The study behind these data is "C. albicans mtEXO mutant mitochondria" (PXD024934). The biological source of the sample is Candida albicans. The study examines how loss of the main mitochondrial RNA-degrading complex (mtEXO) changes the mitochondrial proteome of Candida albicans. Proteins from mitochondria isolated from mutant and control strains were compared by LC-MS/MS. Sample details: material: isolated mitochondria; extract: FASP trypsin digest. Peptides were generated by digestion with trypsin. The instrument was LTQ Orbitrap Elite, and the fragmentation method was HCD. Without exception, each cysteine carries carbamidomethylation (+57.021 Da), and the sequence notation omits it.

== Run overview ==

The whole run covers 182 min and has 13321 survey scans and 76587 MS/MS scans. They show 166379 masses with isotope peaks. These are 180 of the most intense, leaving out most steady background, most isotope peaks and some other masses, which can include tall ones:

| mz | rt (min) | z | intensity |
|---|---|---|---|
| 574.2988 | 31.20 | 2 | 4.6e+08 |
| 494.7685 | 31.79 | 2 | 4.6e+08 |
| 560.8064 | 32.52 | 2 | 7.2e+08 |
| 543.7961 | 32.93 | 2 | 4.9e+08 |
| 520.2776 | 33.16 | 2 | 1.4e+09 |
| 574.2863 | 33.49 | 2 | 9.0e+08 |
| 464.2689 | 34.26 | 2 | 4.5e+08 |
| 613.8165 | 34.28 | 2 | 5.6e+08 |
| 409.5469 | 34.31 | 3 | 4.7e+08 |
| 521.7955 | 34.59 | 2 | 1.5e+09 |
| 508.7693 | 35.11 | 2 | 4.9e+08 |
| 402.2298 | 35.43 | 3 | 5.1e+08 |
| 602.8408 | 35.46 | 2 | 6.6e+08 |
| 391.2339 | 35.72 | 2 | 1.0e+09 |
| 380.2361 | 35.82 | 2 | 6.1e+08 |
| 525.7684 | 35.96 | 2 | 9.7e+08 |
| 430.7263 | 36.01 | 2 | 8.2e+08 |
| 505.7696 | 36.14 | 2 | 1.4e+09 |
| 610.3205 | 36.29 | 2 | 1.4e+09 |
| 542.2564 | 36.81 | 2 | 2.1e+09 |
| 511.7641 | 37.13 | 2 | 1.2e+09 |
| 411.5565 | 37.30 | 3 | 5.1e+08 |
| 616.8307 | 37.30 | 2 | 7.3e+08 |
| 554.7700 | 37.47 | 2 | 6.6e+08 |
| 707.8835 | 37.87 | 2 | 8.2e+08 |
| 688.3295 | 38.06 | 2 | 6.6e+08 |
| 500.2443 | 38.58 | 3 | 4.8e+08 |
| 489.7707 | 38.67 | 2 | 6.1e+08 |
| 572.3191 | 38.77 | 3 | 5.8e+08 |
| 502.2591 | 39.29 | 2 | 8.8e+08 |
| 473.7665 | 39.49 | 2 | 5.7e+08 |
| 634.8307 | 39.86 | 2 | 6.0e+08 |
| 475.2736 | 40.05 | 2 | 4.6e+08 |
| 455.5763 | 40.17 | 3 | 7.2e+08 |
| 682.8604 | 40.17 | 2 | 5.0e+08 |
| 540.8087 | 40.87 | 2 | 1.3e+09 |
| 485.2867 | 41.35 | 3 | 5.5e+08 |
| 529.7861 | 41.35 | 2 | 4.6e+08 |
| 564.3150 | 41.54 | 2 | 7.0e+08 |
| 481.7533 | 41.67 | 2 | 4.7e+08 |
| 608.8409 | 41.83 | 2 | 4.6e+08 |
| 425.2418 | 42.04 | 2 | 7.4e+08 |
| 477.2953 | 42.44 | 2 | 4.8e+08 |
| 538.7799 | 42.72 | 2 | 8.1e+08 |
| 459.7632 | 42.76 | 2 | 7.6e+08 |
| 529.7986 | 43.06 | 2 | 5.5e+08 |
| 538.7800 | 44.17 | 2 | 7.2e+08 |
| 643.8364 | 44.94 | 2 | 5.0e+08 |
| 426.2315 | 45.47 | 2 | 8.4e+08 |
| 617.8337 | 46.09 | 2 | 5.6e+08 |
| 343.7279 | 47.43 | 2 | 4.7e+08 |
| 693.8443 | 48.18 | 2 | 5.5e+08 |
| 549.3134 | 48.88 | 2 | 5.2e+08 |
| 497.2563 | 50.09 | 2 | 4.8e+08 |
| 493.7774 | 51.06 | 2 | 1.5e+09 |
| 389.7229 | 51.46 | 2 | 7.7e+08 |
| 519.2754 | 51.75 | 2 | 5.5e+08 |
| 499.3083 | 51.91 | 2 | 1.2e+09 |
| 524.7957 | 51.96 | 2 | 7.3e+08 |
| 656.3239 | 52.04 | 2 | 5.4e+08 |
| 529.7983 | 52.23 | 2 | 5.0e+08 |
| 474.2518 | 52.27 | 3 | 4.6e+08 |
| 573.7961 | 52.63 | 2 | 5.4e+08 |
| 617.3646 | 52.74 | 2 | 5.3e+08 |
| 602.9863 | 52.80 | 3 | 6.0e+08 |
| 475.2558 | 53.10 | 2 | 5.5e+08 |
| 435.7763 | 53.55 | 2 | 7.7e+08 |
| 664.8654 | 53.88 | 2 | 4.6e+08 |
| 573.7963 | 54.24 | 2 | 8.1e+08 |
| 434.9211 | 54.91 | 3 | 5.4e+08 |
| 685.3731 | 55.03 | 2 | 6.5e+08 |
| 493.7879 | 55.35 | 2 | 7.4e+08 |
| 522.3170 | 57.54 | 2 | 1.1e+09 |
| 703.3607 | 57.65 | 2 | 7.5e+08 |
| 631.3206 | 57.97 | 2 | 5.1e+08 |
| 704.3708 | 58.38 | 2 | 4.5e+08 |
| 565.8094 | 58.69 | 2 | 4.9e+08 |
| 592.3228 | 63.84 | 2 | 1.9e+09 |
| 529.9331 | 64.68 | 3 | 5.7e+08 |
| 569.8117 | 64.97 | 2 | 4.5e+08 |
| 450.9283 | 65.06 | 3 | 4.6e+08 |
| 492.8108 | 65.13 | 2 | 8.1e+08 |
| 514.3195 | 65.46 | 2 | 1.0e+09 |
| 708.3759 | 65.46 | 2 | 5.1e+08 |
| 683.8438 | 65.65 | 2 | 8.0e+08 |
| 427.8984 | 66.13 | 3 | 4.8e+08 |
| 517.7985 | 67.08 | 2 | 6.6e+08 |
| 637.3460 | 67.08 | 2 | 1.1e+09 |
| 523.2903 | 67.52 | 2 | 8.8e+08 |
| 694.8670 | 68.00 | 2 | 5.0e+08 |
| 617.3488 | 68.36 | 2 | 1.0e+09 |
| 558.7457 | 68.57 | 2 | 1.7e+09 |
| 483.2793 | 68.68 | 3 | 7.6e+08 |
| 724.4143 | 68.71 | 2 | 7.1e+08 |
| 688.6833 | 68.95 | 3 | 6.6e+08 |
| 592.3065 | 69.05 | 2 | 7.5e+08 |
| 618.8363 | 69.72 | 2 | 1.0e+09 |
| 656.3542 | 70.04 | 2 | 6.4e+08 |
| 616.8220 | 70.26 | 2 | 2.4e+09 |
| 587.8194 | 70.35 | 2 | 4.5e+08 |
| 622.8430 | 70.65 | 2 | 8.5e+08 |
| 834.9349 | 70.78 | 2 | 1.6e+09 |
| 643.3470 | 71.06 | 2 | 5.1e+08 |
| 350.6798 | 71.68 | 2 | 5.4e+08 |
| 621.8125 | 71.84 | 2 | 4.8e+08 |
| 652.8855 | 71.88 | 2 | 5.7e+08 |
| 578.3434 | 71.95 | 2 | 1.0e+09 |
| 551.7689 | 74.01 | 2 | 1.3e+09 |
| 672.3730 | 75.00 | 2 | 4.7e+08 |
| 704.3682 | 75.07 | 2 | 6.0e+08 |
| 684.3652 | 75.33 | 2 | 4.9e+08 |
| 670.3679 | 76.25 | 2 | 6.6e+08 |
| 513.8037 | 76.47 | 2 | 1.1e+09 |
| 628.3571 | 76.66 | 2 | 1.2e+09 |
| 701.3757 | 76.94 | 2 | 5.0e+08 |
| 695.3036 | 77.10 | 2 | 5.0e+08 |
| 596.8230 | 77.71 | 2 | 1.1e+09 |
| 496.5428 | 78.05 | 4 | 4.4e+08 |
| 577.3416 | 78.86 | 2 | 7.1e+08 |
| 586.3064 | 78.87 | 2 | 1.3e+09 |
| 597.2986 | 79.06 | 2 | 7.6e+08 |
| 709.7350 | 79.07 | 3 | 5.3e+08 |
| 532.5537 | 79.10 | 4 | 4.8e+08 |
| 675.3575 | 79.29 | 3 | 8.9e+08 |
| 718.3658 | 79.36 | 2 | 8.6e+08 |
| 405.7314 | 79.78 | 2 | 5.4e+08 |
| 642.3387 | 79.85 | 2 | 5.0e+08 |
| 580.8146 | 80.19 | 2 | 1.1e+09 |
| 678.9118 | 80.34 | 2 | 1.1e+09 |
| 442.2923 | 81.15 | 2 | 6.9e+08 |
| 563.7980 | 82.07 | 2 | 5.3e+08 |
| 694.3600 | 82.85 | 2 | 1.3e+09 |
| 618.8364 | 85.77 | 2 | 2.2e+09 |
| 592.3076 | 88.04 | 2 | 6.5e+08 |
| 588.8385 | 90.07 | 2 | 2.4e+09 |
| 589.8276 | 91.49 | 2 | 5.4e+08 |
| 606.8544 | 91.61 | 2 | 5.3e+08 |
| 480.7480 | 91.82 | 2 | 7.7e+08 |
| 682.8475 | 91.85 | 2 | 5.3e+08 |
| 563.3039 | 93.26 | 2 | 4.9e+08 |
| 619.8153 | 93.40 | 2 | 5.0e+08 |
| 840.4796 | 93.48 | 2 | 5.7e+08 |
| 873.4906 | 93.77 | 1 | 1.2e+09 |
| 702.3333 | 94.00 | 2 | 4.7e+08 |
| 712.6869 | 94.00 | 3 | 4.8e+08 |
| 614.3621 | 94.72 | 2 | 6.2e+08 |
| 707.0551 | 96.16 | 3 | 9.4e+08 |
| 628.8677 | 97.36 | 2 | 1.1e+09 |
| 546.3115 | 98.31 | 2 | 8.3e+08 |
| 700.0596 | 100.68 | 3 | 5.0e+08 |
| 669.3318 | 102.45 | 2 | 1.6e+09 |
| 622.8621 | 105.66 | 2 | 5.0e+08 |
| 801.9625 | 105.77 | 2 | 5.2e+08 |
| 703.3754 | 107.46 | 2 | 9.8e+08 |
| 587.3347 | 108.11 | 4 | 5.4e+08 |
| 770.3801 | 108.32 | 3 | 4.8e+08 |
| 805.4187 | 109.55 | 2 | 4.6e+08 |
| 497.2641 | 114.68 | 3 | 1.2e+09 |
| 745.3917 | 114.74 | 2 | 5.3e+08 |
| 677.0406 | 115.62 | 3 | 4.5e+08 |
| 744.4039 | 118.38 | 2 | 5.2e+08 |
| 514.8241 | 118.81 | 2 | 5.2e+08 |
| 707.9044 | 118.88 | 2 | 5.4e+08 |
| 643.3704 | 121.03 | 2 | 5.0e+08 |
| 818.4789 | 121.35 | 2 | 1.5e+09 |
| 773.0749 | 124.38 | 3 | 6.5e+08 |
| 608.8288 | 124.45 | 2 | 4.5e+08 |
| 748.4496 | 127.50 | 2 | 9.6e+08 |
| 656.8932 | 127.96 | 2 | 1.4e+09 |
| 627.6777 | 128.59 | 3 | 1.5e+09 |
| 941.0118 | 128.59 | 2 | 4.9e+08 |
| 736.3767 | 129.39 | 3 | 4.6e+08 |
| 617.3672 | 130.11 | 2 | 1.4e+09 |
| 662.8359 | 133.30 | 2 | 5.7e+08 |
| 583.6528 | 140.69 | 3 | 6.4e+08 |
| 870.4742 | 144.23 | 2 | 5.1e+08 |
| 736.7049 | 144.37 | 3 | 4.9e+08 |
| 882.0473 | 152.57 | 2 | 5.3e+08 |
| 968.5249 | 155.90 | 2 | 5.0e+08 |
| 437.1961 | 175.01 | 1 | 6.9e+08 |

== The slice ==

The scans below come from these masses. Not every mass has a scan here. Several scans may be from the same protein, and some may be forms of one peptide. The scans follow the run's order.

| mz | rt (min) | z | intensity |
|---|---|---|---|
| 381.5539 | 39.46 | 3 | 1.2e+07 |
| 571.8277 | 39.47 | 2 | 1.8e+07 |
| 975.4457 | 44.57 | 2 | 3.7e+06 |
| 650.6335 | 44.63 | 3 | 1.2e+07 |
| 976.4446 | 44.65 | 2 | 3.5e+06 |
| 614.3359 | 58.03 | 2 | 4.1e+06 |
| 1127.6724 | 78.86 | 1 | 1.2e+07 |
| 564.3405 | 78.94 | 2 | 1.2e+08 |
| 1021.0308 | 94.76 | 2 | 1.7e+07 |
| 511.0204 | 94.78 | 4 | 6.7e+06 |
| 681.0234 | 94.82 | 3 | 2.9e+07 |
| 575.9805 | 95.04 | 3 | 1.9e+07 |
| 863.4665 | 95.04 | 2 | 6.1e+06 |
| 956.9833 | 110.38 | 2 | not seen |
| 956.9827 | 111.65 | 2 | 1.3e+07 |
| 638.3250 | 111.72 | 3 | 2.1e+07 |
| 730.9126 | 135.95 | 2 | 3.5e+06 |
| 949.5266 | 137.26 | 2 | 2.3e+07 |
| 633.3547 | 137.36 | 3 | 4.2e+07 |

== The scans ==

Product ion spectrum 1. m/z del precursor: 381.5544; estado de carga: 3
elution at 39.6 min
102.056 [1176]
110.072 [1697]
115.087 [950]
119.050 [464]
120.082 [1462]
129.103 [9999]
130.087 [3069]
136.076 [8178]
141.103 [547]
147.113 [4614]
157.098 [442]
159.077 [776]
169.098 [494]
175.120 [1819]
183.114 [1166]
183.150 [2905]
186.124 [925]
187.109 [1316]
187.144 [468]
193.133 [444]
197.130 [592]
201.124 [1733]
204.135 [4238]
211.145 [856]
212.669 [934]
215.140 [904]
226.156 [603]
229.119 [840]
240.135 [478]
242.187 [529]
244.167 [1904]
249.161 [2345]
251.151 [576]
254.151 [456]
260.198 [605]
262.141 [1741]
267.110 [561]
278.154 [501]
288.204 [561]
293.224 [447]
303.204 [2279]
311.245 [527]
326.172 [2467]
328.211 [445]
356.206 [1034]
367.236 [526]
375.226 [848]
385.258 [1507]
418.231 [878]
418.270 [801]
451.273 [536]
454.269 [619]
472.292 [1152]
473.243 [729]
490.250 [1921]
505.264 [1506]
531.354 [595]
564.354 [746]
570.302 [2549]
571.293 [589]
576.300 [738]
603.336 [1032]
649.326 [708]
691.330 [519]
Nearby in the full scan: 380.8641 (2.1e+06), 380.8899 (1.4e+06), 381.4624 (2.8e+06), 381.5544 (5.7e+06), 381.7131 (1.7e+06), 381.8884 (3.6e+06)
Labelled peaks: y1-H2O 129.103 | y1 147.113 | y2 204.135 | y1-NH3 130.087 | internal-PID 326.172 | y3 303.204 | y5 505.264 | y2-NH3 187.109 | y2-H2O 186.124 | y4 418.231 | y6 576.300 | internal-KPID 454.269 | b2 242.187 | a3 311.245 | y7 691.330
Proposed peptide: LKPIDASDVGK - very strong
Source protein: Protein FMP52, mitochondrial (FMP52, Q5AP65)

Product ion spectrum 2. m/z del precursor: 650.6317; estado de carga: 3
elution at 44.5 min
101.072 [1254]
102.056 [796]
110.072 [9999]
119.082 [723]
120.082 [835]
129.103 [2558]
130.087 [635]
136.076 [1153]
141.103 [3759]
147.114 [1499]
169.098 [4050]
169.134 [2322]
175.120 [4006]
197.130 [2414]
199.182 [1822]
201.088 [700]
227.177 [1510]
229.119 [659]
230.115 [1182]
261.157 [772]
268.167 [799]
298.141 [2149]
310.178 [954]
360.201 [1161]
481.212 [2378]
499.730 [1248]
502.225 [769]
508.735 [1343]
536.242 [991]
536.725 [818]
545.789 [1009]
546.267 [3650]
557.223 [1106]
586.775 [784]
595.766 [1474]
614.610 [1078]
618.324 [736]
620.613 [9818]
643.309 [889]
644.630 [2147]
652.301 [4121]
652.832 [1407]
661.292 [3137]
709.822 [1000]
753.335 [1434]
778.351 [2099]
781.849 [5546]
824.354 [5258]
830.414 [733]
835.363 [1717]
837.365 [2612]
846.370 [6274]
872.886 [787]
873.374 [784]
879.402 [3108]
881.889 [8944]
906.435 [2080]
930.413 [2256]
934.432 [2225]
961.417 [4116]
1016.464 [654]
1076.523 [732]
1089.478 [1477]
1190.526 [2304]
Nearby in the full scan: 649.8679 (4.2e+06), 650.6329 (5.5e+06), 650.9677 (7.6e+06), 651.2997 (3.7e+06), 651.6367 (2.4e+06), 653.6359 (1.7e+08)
Labelled peaks: imm. H 110.072 | y1 175.120 | y7 879.402 | b8 934.432 | precursor-H2O 3+ 644.630 | a8 906.435 | b7 835.363 | y8 2+ 508.735 | y8-H2O 2+ 499.730 | imm. F 120.082 | imm. E 102.056 | b10 2+ 586.775 | b4 502.225 | y5 618.324 | y8 1016.464
Proposed peptide: RSEEFEGVHTCTLNDR - very strong
Source protein: 5'-AMP-activated protein kinase subunit gamma (SNF4, A0A1D8PQA6)

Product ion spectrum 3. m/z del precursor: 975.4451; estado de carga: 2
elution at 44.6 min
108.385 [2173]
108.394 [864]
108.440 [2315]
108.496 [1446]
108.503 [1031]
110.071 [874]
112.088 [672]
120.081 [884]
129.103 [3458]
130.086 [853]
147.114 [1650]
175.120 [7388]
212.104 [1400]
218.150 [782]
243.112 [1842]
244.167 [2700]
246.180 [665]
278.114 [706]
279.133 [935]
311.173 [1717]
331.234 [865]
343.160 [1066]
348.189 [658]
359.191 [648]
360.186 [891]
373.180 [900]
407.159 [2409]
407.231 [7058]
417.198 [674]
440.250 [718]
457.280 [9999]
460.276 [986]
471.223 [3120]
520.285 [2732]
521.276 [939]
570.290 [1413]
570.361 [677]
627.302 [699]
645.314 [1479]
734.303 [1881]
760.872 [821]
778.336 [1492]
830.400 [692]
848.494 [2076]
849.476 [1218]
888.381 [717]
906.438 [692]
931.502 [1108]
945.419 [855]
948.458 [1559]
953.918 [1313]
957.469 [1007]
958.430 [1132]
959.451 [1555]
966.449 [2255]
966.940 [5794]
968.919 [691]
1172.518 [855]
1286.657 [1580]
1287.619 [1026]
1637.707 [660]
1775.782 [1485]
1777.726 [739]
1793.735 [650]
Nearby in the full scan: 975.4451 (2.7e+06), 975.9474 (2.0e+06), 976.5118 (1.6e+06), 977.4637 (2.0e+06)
Labelled peaks: y1 175.120 | precursor-NH3 2+ 966.940 | precursor-H2O 2+ 966.449 | b6 778.336 | b15 1775.782 | internal-LND 343.160 | b3 373.180 | imm. F 120.081 | imm. H 110.071 | b10 1172.518 | b15 2+ 888.381 | imm. R-NH3 112.088
Proposed peptide: RSEEFEGVHTCTLNDR - strong
Source protein: 5'-AMP-activated protein kinase subunit gamma (SNF4, A0A1D8PQA6)

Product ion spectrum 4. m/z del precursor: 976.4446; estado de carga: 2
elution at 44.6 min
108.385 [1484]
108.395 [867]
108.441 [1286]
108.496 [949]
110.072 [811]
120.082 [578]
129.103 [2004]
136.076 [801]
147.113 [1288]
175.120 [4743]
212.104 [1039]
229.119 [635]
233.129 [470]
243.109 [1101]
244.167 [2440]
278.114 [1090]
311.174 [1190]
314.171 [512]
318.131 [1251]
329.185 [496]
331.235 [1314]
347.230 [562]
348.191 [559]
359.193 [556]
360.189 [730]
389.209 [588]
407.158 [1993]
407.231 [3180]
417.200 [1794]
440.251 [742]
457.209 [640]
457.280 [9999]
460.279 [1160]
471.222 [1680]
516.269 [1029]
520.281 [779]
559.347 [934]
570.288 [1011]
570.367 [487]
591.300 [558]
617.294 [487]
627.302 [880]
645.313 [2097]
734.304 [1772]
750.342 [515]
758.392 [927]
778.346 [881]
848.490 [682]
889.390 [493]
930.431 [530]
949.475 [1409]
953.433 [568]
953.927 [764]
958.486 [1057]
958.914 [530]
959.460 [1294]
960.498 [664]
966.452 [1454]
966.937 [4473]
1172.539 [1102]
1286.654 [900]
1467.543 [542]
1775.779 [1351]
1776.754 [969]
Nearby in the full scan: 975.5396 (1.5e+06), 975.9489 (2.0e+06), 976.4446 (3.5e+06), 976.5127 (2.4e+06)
Labelled peaks: y1 175.120 | precursor-NH3 2+ 966.937 | precursor-H2O 2+ 966.452 | b15 1775.779 | internal-TLN-H2O 311.174 | b10 1172.539 | y15-NH3 1776.754 | b6 778.346 | imm. H 110.072 | imm. F 120.082 | a6 750.342 | internal-TLN 329.185
Proposed peptide: RSEEFEGVHTCTLNDR with an M+2 precursor - very weak
Source protein: 5'-AMP-activated protein kinase subunit gamma (SNF4, A0A1D8PQA6), if the peptide is right

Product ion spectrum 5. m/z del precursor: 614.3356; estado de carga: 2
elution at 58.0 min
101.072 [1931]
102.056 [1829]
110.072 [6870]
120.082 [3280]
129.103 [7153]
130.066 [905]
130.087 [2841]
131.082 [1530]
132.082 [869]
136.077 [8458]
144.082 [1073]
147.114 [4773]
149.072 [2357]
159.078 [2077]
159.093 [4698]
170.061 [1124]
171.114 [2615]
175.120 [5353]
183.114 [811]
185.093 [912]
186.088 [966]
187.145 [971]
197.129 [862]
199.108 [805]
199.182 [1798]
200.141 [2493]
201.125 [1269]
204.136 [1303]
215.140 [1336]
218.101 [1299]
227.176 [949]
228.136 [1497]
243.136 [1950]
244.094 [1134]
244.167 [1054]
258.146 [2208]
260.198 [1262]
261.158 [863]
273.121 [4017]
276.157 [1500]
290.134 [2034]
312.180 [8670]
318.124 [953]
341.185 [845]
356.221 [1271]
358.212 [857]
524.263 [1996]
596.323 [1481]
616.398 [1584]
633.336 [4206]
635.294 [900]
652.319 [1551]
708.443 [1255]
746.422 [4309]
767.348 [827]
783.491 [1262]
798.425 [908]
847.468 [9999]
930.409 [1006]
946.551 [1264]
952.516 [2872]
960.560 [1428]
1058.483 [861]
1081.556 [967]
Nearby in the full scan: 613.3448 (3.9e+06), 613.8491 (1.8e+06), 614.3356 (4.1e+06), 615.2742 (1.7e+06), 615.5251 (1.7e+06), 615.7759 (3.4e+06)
Labelled peaks: y1-H2O 129.103 | y1 147.114 | b8 952.516 | y1-NH3 130.087 | y2-H2O 258.146 | imm. E 102.056 | y2 276.157 | b6 708.443 | b9 1081.556
Proposed peptide: RIPLIDEDEK - strong
Source protein: 5'-AMP-activated protein kinase subunit gamma (SNF4, A0A1D8PQA6)

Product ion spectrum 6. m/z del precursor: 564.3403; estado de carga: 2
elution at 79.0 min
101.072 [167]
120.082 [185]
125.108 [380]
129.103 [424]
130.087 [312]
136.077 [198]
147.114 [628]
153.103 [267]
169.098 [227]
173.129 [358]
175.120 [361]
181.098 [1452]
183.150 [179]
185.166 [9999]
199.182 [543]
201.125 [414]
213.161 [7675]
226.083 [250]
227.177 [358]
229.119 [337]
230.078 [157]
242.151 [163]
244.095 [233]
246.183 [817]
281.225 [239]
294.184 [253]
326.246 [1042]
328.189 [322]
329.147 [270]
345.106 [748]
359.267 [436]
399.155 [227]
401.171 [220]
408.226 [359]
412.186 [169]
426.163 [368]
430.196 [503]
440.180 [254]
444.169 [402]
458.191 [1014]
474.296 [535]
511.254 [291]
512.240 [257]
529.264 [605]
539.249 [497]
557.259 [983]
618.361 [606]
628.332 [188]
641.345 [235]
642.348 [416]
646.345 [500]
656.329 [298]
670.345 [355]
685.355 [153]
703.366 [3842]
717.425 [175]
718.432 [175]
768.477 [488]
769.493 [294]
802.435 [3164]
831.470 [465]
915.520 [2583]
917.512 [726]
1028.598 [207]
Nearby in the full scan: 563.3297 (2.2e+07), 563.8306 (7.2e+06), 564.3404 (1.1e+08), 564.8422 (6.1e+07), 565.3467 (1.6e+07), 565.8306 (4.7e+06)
Labelled peaks: a2 185.166 | b2 213.161 | y7 703.366 | y8 802.435 | y9 915.520 | b3 326.246 | y2 246.183 | internal-GGDD 345.106 | y1 147.114 | internal-II-CO 199.182 | y4 474.296 | y6 646.345 | y3 359.267 | y1-H2O 129.103 | internal-DL-CO 201.125 | internal-II 227.177 | internal-DL 229.119 | internal-DLV 328.189 | y1-NH3 130.087 | internal-VGGD 329.147 | internal-GDDL 401.171 | y10 1028.598 | y6-H2O 628.332 | internal-GGD 230.078 | y7-H2O 685.355
Proposed peptide: VIIVGGDDLVK - very strong
Source protein: Protein FMP52, mitochondrial (FMP52, Q5AP65)

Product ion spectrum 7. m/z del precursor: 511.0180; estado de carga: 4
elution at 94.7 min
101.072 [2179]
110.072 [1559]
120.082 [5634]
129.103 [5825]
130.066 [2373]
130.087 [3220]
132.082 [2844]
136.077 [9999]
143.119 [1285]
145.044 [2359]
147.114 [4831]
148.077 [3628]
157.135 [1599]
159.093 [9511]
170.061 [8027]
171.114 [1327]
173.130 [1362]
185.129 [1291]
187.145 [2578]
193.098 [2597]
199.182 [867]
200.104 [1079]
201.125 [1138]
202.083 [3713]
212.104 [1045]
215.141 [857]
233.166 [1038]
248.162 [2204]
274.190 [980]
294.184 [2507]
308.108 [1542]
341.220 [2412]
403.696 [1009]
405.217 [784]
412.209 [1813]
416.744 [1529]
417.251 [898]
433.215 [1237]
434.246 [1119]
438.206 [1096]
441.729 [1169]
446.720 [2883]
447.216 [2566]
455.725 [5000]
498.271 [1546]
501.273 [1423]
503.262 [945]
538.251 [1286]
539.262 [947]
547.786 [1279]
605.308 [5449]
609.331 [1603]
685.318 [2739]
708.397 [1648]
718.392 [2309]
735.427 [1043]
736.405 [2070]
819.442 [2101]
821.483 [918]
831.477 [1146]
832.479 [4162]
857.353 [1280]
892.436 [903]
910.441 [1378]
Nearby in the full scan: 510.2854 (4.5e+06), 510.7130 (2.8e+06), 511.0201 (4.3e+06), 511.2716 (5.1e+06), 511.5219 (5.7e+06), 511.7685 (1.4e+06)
Labelled peaks: imm. W 159.093 | y1-H2O 129.103 | y5 605.308 | b9 2+ 455.725 | y1 147.114 | y1-NH3 130.087 | b9-H2O 2+ 446.720 | b9-NH3 2+ 447.216 | y6 718.392 | y2 248.162 | imm. Q 101.072 | y7 819.442 | b8 2+ 412.209 | imm. H 110.072 | b9 910.441 | b11 2+ 547.786 | y3 434.246 | b8-NH3 2+ 403.696 | b5 539.262 | b10-H2O 2+ 503.262 | b9-H2O 892.436
Proposed peptide: KESHGLGNSIAQTIGNWTK - very strong
Source protein: Protein FMP52, mitochondrial (FMP52, Q5AP65)
Probable co-eluting peptide: SNIVSLFDK, 2+, precursor 511.78. Ions: b2 202.083 | b5 501.273 | y5 609.331 | y6 708.397 | y7 821.483

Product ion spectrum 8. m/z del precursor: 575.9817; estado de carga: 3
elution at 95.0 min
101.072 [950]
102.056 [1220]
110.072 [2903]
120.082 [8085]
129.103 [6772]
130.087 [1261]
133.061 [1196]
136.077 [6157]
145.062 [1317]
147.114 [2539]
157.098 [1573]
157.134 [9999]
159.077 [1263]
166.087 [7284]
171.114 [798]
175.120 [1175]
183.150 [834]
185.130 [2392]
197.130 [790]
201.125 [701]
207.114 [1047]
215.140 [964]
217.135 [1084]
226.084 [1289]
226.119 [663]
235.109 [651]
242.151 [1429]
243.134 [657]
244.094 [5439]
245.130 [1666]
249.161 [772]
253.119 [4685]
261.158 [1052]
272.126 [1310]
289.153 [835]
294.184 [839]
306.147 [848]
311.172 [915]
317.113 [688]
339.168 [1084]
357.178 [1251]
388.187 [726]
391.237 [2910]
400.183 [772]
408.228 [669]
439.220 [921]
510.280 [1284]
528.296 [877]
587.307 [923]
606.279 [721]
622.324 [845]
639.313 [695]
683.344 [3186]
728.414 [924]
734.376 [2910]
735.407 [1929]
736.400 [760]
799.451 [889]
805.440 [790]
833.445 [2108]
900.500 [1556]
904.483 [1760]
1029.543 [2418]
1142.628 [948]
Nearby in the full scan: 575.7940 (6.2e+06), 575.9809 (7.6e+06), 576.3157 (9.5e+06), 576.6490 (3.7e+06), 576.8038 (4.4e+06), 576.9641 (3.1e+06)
Labelled peaks: a2 157.134 | imm. F 120.082 | y1-H2O 129.103 | y3 391.237 | y13-NH3 2+ 734.376 | imm. H 110.072 | y1 147.114 | y9 1029.543 | b2 185.130 | y8 900.500 | b3 242.151 | internal-GVD 272.126 | y1-NH3 130.087 | internal-DQI 357.178 | imm. E 102.056 | imm. Q 101.072 | y10 1142.628 | y6 728.414 | y7 799.451 | y4 528.296 | y2 294.184 | internal-GVDQ 400.183
Proposed peptide: AIGVDQIETASIHPFK - very strong
Source protein: 5'-AMP-activated protein kinase subunit gamma (SNF4, A0A1D8PQA6)
Probable co-eluting peptide: SGDGVLDVFNK, 2+, precursor 575.79. Ions: b2 145.062 | y2 261.158 | b4 317.113 | y3 408.228 | y5 622.324 | y6 735.407

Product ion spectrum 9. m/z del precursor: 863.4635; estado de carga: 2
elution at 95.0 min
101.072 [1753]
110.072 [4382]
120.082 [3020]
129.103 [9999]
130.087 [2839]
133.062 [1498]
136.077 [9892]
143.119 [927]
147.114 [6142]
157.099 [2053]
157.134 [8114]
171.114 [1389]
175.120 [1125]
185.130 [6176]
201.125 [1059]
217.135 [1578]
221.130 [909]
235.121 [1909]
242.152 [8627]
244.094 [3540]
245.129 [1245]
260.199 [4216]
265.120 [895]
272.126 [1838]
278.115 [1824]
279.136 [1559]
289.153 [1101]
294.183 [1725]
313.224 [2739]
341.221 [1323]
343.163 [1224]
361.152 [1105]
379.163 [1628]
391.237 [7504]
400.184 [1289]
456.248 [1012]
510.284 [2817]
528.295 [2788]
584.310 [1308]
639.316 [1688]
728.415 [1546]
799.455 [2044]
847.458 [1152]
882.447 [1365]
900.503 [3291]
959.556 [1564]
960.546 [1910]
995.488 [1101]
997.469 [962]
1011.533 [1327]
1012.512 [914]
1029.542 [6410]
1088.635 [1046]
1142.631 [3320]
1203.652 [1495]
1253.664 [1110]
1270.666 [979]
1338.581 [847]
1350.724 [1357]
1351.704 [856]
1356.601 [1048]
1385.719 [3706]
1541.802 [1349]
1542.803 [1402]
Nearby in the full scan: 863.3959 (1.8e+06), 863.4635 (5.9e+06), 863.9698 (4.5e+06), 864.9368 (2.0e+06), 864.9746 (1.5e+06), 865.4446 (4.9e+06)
Same neutral mass as scan 8, in a different charge state and at about the same time. The peaks in common include scan 8's y2, y3, y4, y6, y7, y8, y9 and y10.
Labelled peaks: y1-H2O 129.103 | b3 242.152 | a2 157.134 | y3 391.237 | y9 1029.542 | b2 185.130 | y1 147.114 | imm. H 110.072 | y12 1385.719 | internal-DQ 244.094 | y10 1142.631 | y8 900.503 | imm. F 120.082 | y1-NH3 130.087 | y4-H2O 510.284 | y4 528.295 | a4 313.224 | internal-GV 157.099 | y7 799.455 | internal-HP 235.121 | internal-GVD 272.126 | imm. Q 101.072 | y2 294.183 | internal-PF-CO 217.135 | y6 728.415 | y14 iso1 1542.803 | internal-IG 171.114 | y14 1541.802 | y9-H2O 1011.533 | b4 341.221 | b6 584.310 | internal-GVDQ 400.184 | internal-PF 245.129 | internal-VDQ 343.163 | y11-NH3 1253.664 | internal-SI 201.125 | b5 456.248 | internal-IG-CO 143.119 | y9-NH3 1012.512
Proposed peptide: AIGVDQIETASIHPFK - very strong
Source protein: 5'-AMP-activated protein kinase subunit gamma (SNF4, A0A1D8PQA6)

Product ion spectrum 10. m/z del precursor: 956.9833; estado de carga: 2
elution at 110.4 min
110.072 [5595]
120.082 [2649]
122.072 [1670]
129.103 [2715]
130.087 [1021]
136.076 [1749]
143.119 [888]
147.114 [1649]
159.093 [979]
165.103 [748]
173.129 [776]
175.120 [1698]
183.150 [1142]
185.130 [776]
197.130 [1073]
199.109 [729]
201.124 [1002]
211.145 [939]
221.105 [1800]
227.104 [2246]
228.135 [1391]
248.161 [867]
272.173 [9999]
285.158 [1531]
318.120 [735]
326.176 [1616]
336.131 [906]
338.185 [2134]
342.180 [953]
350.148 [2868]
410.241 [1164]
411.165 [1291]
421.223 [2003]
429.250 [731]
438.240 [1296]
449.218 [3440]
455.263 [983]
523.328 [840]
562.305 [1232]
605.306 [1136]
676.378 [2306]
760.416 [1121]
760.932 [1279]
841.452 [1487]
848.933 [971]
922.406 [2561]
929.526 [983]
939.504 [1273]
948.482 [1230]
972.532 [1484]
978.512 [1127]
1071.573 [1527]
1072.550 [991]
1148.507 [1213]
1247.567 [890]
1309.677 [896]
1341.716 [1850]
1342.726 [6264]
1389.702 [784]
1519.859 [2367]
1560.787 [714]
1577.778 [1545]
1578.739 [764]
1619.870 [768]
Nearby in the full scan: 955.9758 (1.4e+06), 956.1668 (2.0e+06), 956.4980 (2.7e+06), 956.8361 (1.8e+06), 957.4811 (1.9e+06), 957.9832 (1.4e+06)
Relative to scan 7, this peptide measures about 128.09 Da lighter. Shared peaks include scan 7's y1, y2 and y5. Shifted by that mass: scan 7's b5 to 411.165 (b4 here).
Labelled peaks: imm. H 110.072 | y1-H2O 129.103 | y1 147.114 | b4 411.165 | precursor-NH3 2+ 948.482 | y5 605.306 | y1-NH3 130.087 | imm. W 159.093 | y16 2+ 848.933 | b3-H2O 336.131 | y2 248.161 | y13 1389.702
Proposed peptide: ESHGLGNSIAQTIGNWTK - strong
Source protein: Protein FMP52, mitochondrial (FMP52, Q5AP65)

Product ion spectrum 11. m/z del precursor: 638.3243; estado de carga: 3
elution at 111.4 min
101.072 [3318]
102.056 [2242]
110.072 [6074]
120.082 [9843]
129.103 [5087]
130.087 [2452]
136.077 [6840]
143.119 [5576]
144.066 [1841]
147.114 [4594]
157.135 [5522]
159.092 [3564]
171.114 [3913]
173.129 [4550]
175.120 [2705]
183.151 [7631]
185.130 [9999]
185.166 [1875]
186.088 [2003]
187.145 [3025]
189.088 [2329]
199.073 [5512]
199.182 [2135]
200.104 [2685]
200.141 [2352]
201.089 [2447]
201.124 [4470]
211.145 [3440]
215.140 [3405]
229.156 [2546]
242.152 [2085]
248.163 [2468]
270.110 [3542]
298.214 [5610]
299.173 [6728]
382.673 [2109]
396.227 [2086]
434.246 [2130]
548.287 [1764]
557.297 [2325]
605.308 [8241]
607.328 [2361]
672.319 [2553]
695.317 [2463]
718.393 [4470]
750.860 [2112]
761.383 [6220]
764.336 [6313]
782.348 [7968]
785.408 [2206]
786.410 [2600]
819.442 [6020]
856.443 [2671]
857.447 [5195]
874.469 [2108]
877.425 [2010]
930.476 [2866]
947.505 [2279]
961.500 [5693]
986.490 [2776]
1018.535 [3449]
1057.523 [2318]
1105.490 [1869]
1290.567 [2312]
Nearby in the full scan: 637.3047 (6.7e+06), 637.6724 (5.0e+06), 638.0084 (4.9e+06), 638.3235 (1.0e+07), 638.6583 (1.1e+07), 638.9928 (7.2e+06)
The same neutral mass as scan 10, in a different charge state. Recurring here: scan 10's y1, y2 and y5.
Labelled peaks: y5 605.308 | b8 782.348 | b8-H2O 764.336 | imm. H 110.072 | y7 819.442 | b2-H2O 199.073 | y1-H2O 129.103 | y1 147.114 | y6 718.393 | imm. W 159.092 | y9 1018.535 | imm. Q 101.072 | y8-NH3 930.476 | y2 248.163 | b7 695.317 | y1-NH3 130.087 | a2 189.088 | y8 947.505 | a1 102.056 | y3 434.246 | b8-H2O 2+ 382.673 | b9-H2O 877.425 | y4 548.287
Proposed peptide: ESHGLGNSIAQTIGNWTK - very strong
Source protein: Protein FMP52, mitochondrial (FMP52, Q5AP65)

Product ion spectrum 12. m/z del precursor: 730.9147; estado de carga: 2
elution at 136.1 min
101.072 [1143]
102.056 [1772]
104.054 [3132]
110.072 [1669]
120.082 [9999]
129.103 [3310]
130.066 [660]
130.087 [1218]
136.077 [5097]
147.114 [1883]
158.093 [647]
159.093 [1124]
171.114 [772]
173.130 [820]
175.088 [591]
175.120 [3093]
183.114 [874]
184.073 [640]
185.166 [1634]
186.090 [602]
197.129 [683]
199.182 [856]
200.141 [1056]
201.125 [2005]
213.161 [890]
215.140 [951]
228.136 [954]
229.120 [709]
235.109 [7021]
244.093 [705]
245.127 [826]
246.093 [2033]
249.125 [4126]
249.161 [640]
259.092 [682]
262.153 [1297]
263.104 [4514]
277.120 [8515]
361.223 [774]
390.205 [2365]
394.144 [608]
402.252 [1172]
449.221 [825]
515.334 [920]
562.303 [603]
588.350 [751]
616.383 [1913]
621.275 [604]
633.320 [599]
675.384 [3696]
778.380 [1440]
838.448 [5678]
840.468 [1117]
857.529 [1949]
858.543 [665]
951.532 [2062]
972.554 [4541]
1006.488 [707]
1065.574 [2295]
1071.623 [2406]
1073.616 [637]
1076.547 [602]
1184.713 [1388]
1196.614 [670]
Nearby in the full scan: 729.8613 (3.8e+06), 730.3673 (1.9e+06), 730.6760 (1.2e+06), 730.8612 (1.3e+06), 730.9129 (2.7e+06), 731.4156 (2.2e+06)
Labelled peaks: imm. F 120.082 | b2 277.120 | y9 972.554 | a2 249.125 | y1 175.120 | y10 1071.623 | b3 390.205 | y8 857.529 | y6 616.383 | imm. E 102.056 | y11 1184.713 | y4 402.252 | imm. Q 101.072 | internal-LGG 228.136 | y5 515.334 | y1-NH3 158.093
Proposed peptide: FELVDQLTLGGLR - very strong
Source protein: 5'-AMP-activated protein kinase subunit gamma (SNF4, A0A1D8PQA6)

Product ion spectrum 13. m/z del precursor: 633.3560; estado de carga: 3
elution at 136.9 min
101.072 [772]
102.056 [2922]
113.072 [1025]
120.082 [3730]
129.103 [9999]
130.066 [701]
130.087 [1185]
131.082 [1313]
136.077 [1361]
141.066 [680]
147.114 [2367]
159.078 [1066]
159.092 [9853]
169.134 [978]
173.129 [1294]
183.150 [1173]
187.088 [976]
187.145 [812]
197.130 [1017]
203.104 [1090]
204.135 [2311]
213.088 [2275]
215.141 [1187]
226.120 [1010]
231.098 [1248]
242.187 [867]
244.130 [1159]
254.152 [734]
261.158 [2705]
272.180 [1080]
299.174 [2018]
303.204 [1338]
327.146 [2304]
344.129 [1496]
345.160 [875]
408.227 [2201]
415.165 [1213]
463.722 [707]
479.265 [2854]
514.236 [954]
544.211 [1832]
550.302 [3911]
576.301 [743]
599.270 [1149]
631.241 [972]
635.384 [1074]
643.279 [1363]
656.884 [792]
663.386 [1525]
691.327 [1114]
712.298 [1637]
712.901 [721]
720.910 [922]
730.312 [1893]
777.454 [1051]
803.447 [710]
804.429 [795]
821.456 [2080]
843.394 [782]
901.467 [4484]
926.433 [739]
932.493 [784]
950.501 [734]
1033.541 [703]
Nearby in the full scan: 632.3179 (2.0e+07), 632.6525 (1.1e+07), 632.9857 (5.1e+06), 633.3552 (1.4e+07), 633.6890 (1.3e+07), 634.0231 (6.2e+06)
Compared with scan 1, this peptide measures about 755.40 Da heavier. Shared peaks include scan 1's y1, y2, y3, y6 and y7.
Labelled peaks: y1-H2O 129.103 | imm. W 159.092 | y9 901.467 | y1 147.114 | y2 204.135 | b3-H2O 327.146 | internal-LQG 299.174 | y3 303.204 | a2 131.082 | y1-NH3 130.087 | y5-H2O 2+ 244.130 | internal-PIDASD 599.270 | y7 691.327 | b2 159.078 | y15 2+ 777.454 | y14 2+ 720.910 | b3 345.160 | y13 2+ 656.884 | imm. Q 101.072 | y6 576.301 | b2-H2O 141.066
Proposed peptide: GTWLQGLLKPIDASDVGK - very strong
Source protein: Protein FMP52, mitochondrial (FMP52, Q5AP65)
Probable co-eluting peptide: VPDMAESITEGTLAAFNK, 3+, precursor 631.98. Ions: b2 197.130 | y2 261.158 | y3 408.227 | y4 479.265 | b5 514.236 | y5 550.302 | b6 643.279 | y6 663.386 | b7 730.312 | y8 821.456 | b8 843.394 | y9 950.501

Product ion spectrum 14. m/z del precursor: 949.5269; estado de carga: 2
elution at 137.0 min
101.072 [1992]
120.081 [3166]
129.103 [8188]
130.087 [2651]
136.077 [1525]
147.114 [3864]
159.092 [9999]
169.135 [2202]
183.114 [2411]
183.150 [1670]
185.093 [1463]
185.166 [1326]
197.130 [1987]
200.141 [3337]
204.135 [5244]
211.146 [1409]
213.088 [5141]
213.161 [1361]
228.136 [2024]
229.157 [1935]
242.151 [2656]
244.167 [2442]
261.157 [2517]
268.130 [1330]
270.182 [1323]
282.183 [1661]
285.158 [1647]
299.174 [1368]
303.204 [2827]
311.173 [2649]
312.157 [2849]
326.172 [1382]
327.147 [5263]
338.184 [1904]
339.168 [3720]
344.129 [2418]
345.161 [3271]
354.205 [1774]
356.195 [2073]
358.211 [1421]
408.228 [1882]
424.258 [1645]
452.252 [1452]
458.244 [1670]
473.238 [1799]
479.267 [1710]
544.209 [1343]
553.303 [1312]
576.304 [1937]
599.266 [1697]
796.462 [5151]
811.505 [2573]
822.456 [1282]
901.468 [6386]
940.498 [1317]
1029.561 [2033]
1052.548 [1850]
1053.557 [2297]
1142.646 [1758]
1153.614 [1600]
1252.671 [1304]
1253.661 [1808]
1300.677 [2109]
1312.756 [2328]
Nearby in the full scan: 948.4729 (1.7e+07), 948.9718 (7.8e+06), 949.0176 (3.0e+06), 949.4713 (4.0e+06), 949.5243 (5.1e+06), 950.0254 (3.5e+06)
Same neutral mass as scan 13, in a different charge state and at about the same time. Recurring here: that scan's b3, y1, y2, y3, y6 and y9.
Labelled peaks: imm. W 159.092 | y1-H2O 129.103 | y9 901.468 | b3-H2O 327.147 | y2 204.135 | y1 147.114 | b3 345.161 | y3 303.204 | y1-NH3 130.087 | y13 1312.756 | y10 1029.561 | imm. Q 101.072 | y6 576.304 | y11 1142.646 | internal-PIDASD 599.266 | b4 458.244 | internal-PID 326.172 | internal-LQG 299.174
Proposed peptide: GTWLQGLLKPIDASDVGK - very strong
Source protein: Protein FMP52, mitochondrial (FMP52, Q5AP65)

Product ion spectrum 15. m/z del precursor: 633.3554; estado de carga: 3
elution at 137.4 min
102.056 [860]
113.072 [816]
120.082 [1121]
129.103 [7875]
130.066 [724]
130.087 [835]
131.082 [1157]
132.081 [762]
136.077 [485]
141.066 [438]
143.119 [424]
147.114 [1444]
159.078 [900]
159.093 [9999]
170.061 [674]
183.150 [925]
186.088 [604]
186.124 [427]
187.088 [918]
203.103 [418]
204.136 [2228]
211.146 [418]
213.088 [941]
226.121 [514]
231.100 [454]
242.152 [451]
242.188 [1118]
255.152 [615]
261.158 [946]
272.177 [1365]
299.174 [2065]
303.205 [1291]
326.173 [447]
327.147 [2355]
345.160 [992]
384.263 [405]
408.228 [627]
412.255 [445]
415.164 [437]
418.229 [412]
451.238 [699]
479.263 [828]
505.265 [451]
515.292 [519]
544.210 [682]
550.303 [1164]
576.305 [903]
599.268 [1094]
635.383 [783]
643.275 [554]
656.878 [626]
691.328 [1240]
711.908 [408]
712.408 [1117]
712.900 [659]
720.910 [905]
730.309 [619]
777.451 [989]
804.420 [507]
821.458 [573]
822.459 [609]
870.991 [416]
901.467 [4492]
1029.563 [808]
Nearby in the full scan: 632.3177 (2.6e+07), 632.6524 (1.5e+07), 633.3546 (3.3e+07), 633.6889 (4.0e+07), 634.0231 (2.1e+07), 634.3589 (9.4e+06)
The same precursor as scan 13. The peaks in common include scan 13's y2, y3, y6, y7, y9, y13 2+, y14 2+ and y15 2+.
Labelled peaks: imm. W 159.093 | y1-H2O 129.103 | y9 901.467 | b3-H2O 327.147 | y2 204.136 | internal-LQG 299.174 | y1 147.114 | y3 303.205 | y7 691.328 | a2 131.082 | internal-LK 242.188 | internal-PIDASD 599.268 | b3 345.160 | y15 2+ 777.451 | internal-PI-CO 183.150 | y14 2+ 720.910 | y6 576.305 | b2 159.078 | y1-NH3 130.087 | y10 1029.563 | y9 2+ 451.238 | y13 2+ 656.878 | internal-QG 186.088 | y10 2+ 515.292 | y8 804.420 | internal-LQ 242.152 | y5 505.265 | internal-PID 326.173 | internal-LQGL 412.255 | b2-H2O 141.066 | y2-H2O 186.124 | internal-PI 211.146 | y4 418.229 | y14-H2O 2+ 711.908
Proposed peptide: GTWLQGLLKPIDASDVGK - very strong
Source protein: Protein FMP52, mitochondrial (FMP52, Q5AP65)
Probable co-eluting peptide: VPDMAESITEGTLAAFNK, 3+, precursor 631.98. Ions: y2 261.158 | y3 408.228 | y4 479.263 | y5 550.303 | b7 730.309 | y8 821.458

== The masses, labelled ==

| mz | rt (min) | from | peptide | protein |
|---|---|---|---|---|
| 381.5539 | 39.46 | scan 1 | LKPIDASDVGK | FMP52 |
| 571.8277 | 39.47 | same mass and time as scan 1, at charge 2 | LKPIDASDVGK | FMP52 |
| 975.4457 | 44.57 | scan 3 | RSEEFEGVHTCTLNDR | SNF4 |
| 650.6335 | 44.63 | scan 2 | RSEEFEGVHTCTLNDR | SNF4 |
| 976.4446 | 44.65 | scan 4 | RSEEFEGVHTCTLNDR with an M+2 precursor (only a guess) | SNF4, if the peptide is right |
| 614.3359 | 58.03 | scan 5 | RIPLIDEDEK | SNF4 |
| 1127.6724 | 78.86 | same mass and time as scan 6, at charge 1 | VIIVGGDDLVK | FMP52 |
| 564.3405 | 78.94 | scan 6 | VIIVGGDDLVK | FMP52 |
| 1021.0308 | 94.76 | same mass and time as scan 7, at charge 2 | KESHGLGNSIAQTIGNWTK | FMP52 |
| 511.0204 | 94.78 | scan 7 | KESHGLGNSIAQTIGNWTK | FMP52 |
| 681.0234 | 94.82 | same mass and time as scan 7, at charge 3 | KESHGLGNSIAQTIGNWTK | FMP52 |
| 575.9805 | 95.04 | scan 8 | AIGVDQIETASIHPFK | SNF4 |
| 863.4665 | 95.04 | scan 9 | AIGVDQIETASIHPFK | SNF4 |
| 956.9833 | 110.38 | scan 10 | ESHGLGNSIAQTIGNWTK | FMP52 |
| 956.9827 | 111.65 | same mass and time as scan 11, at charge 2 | ESHGLGNSIAQTIGNWTK | FMP52 |
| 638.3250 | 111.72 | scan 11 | ESHGLGNSIAQTIGNWTK | FMP52 |
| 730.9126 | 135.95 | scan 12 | FELVDQLTLGGLR | SNF4 |
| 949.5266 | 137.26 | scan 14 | GTWLQGLLKPIDASDVGK | FMP52 |
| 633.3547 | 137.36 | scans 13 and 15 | GTWLQGLLKPIDASDVGK | FMP52 |

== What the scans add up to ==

- Scans 1, 6, 7, 10, 11, 13, 14 and 15: 5 peptides of Protein FMP52, mitochondrial (FMP52, Q5AP65). These scans cover residues 159-195 and 213-223 of its 229 residues.
- Scans 2, 3, 5, 8, 9 and 12: 4 peptides of 5'-AMP-activated protein kinase subunit gamma (SNF4, A0A1D8PQA6). These scans cover residues 111-123, 128-143, 159-168 and 278-293 of its 336 residues. Scan 4 may belong here too.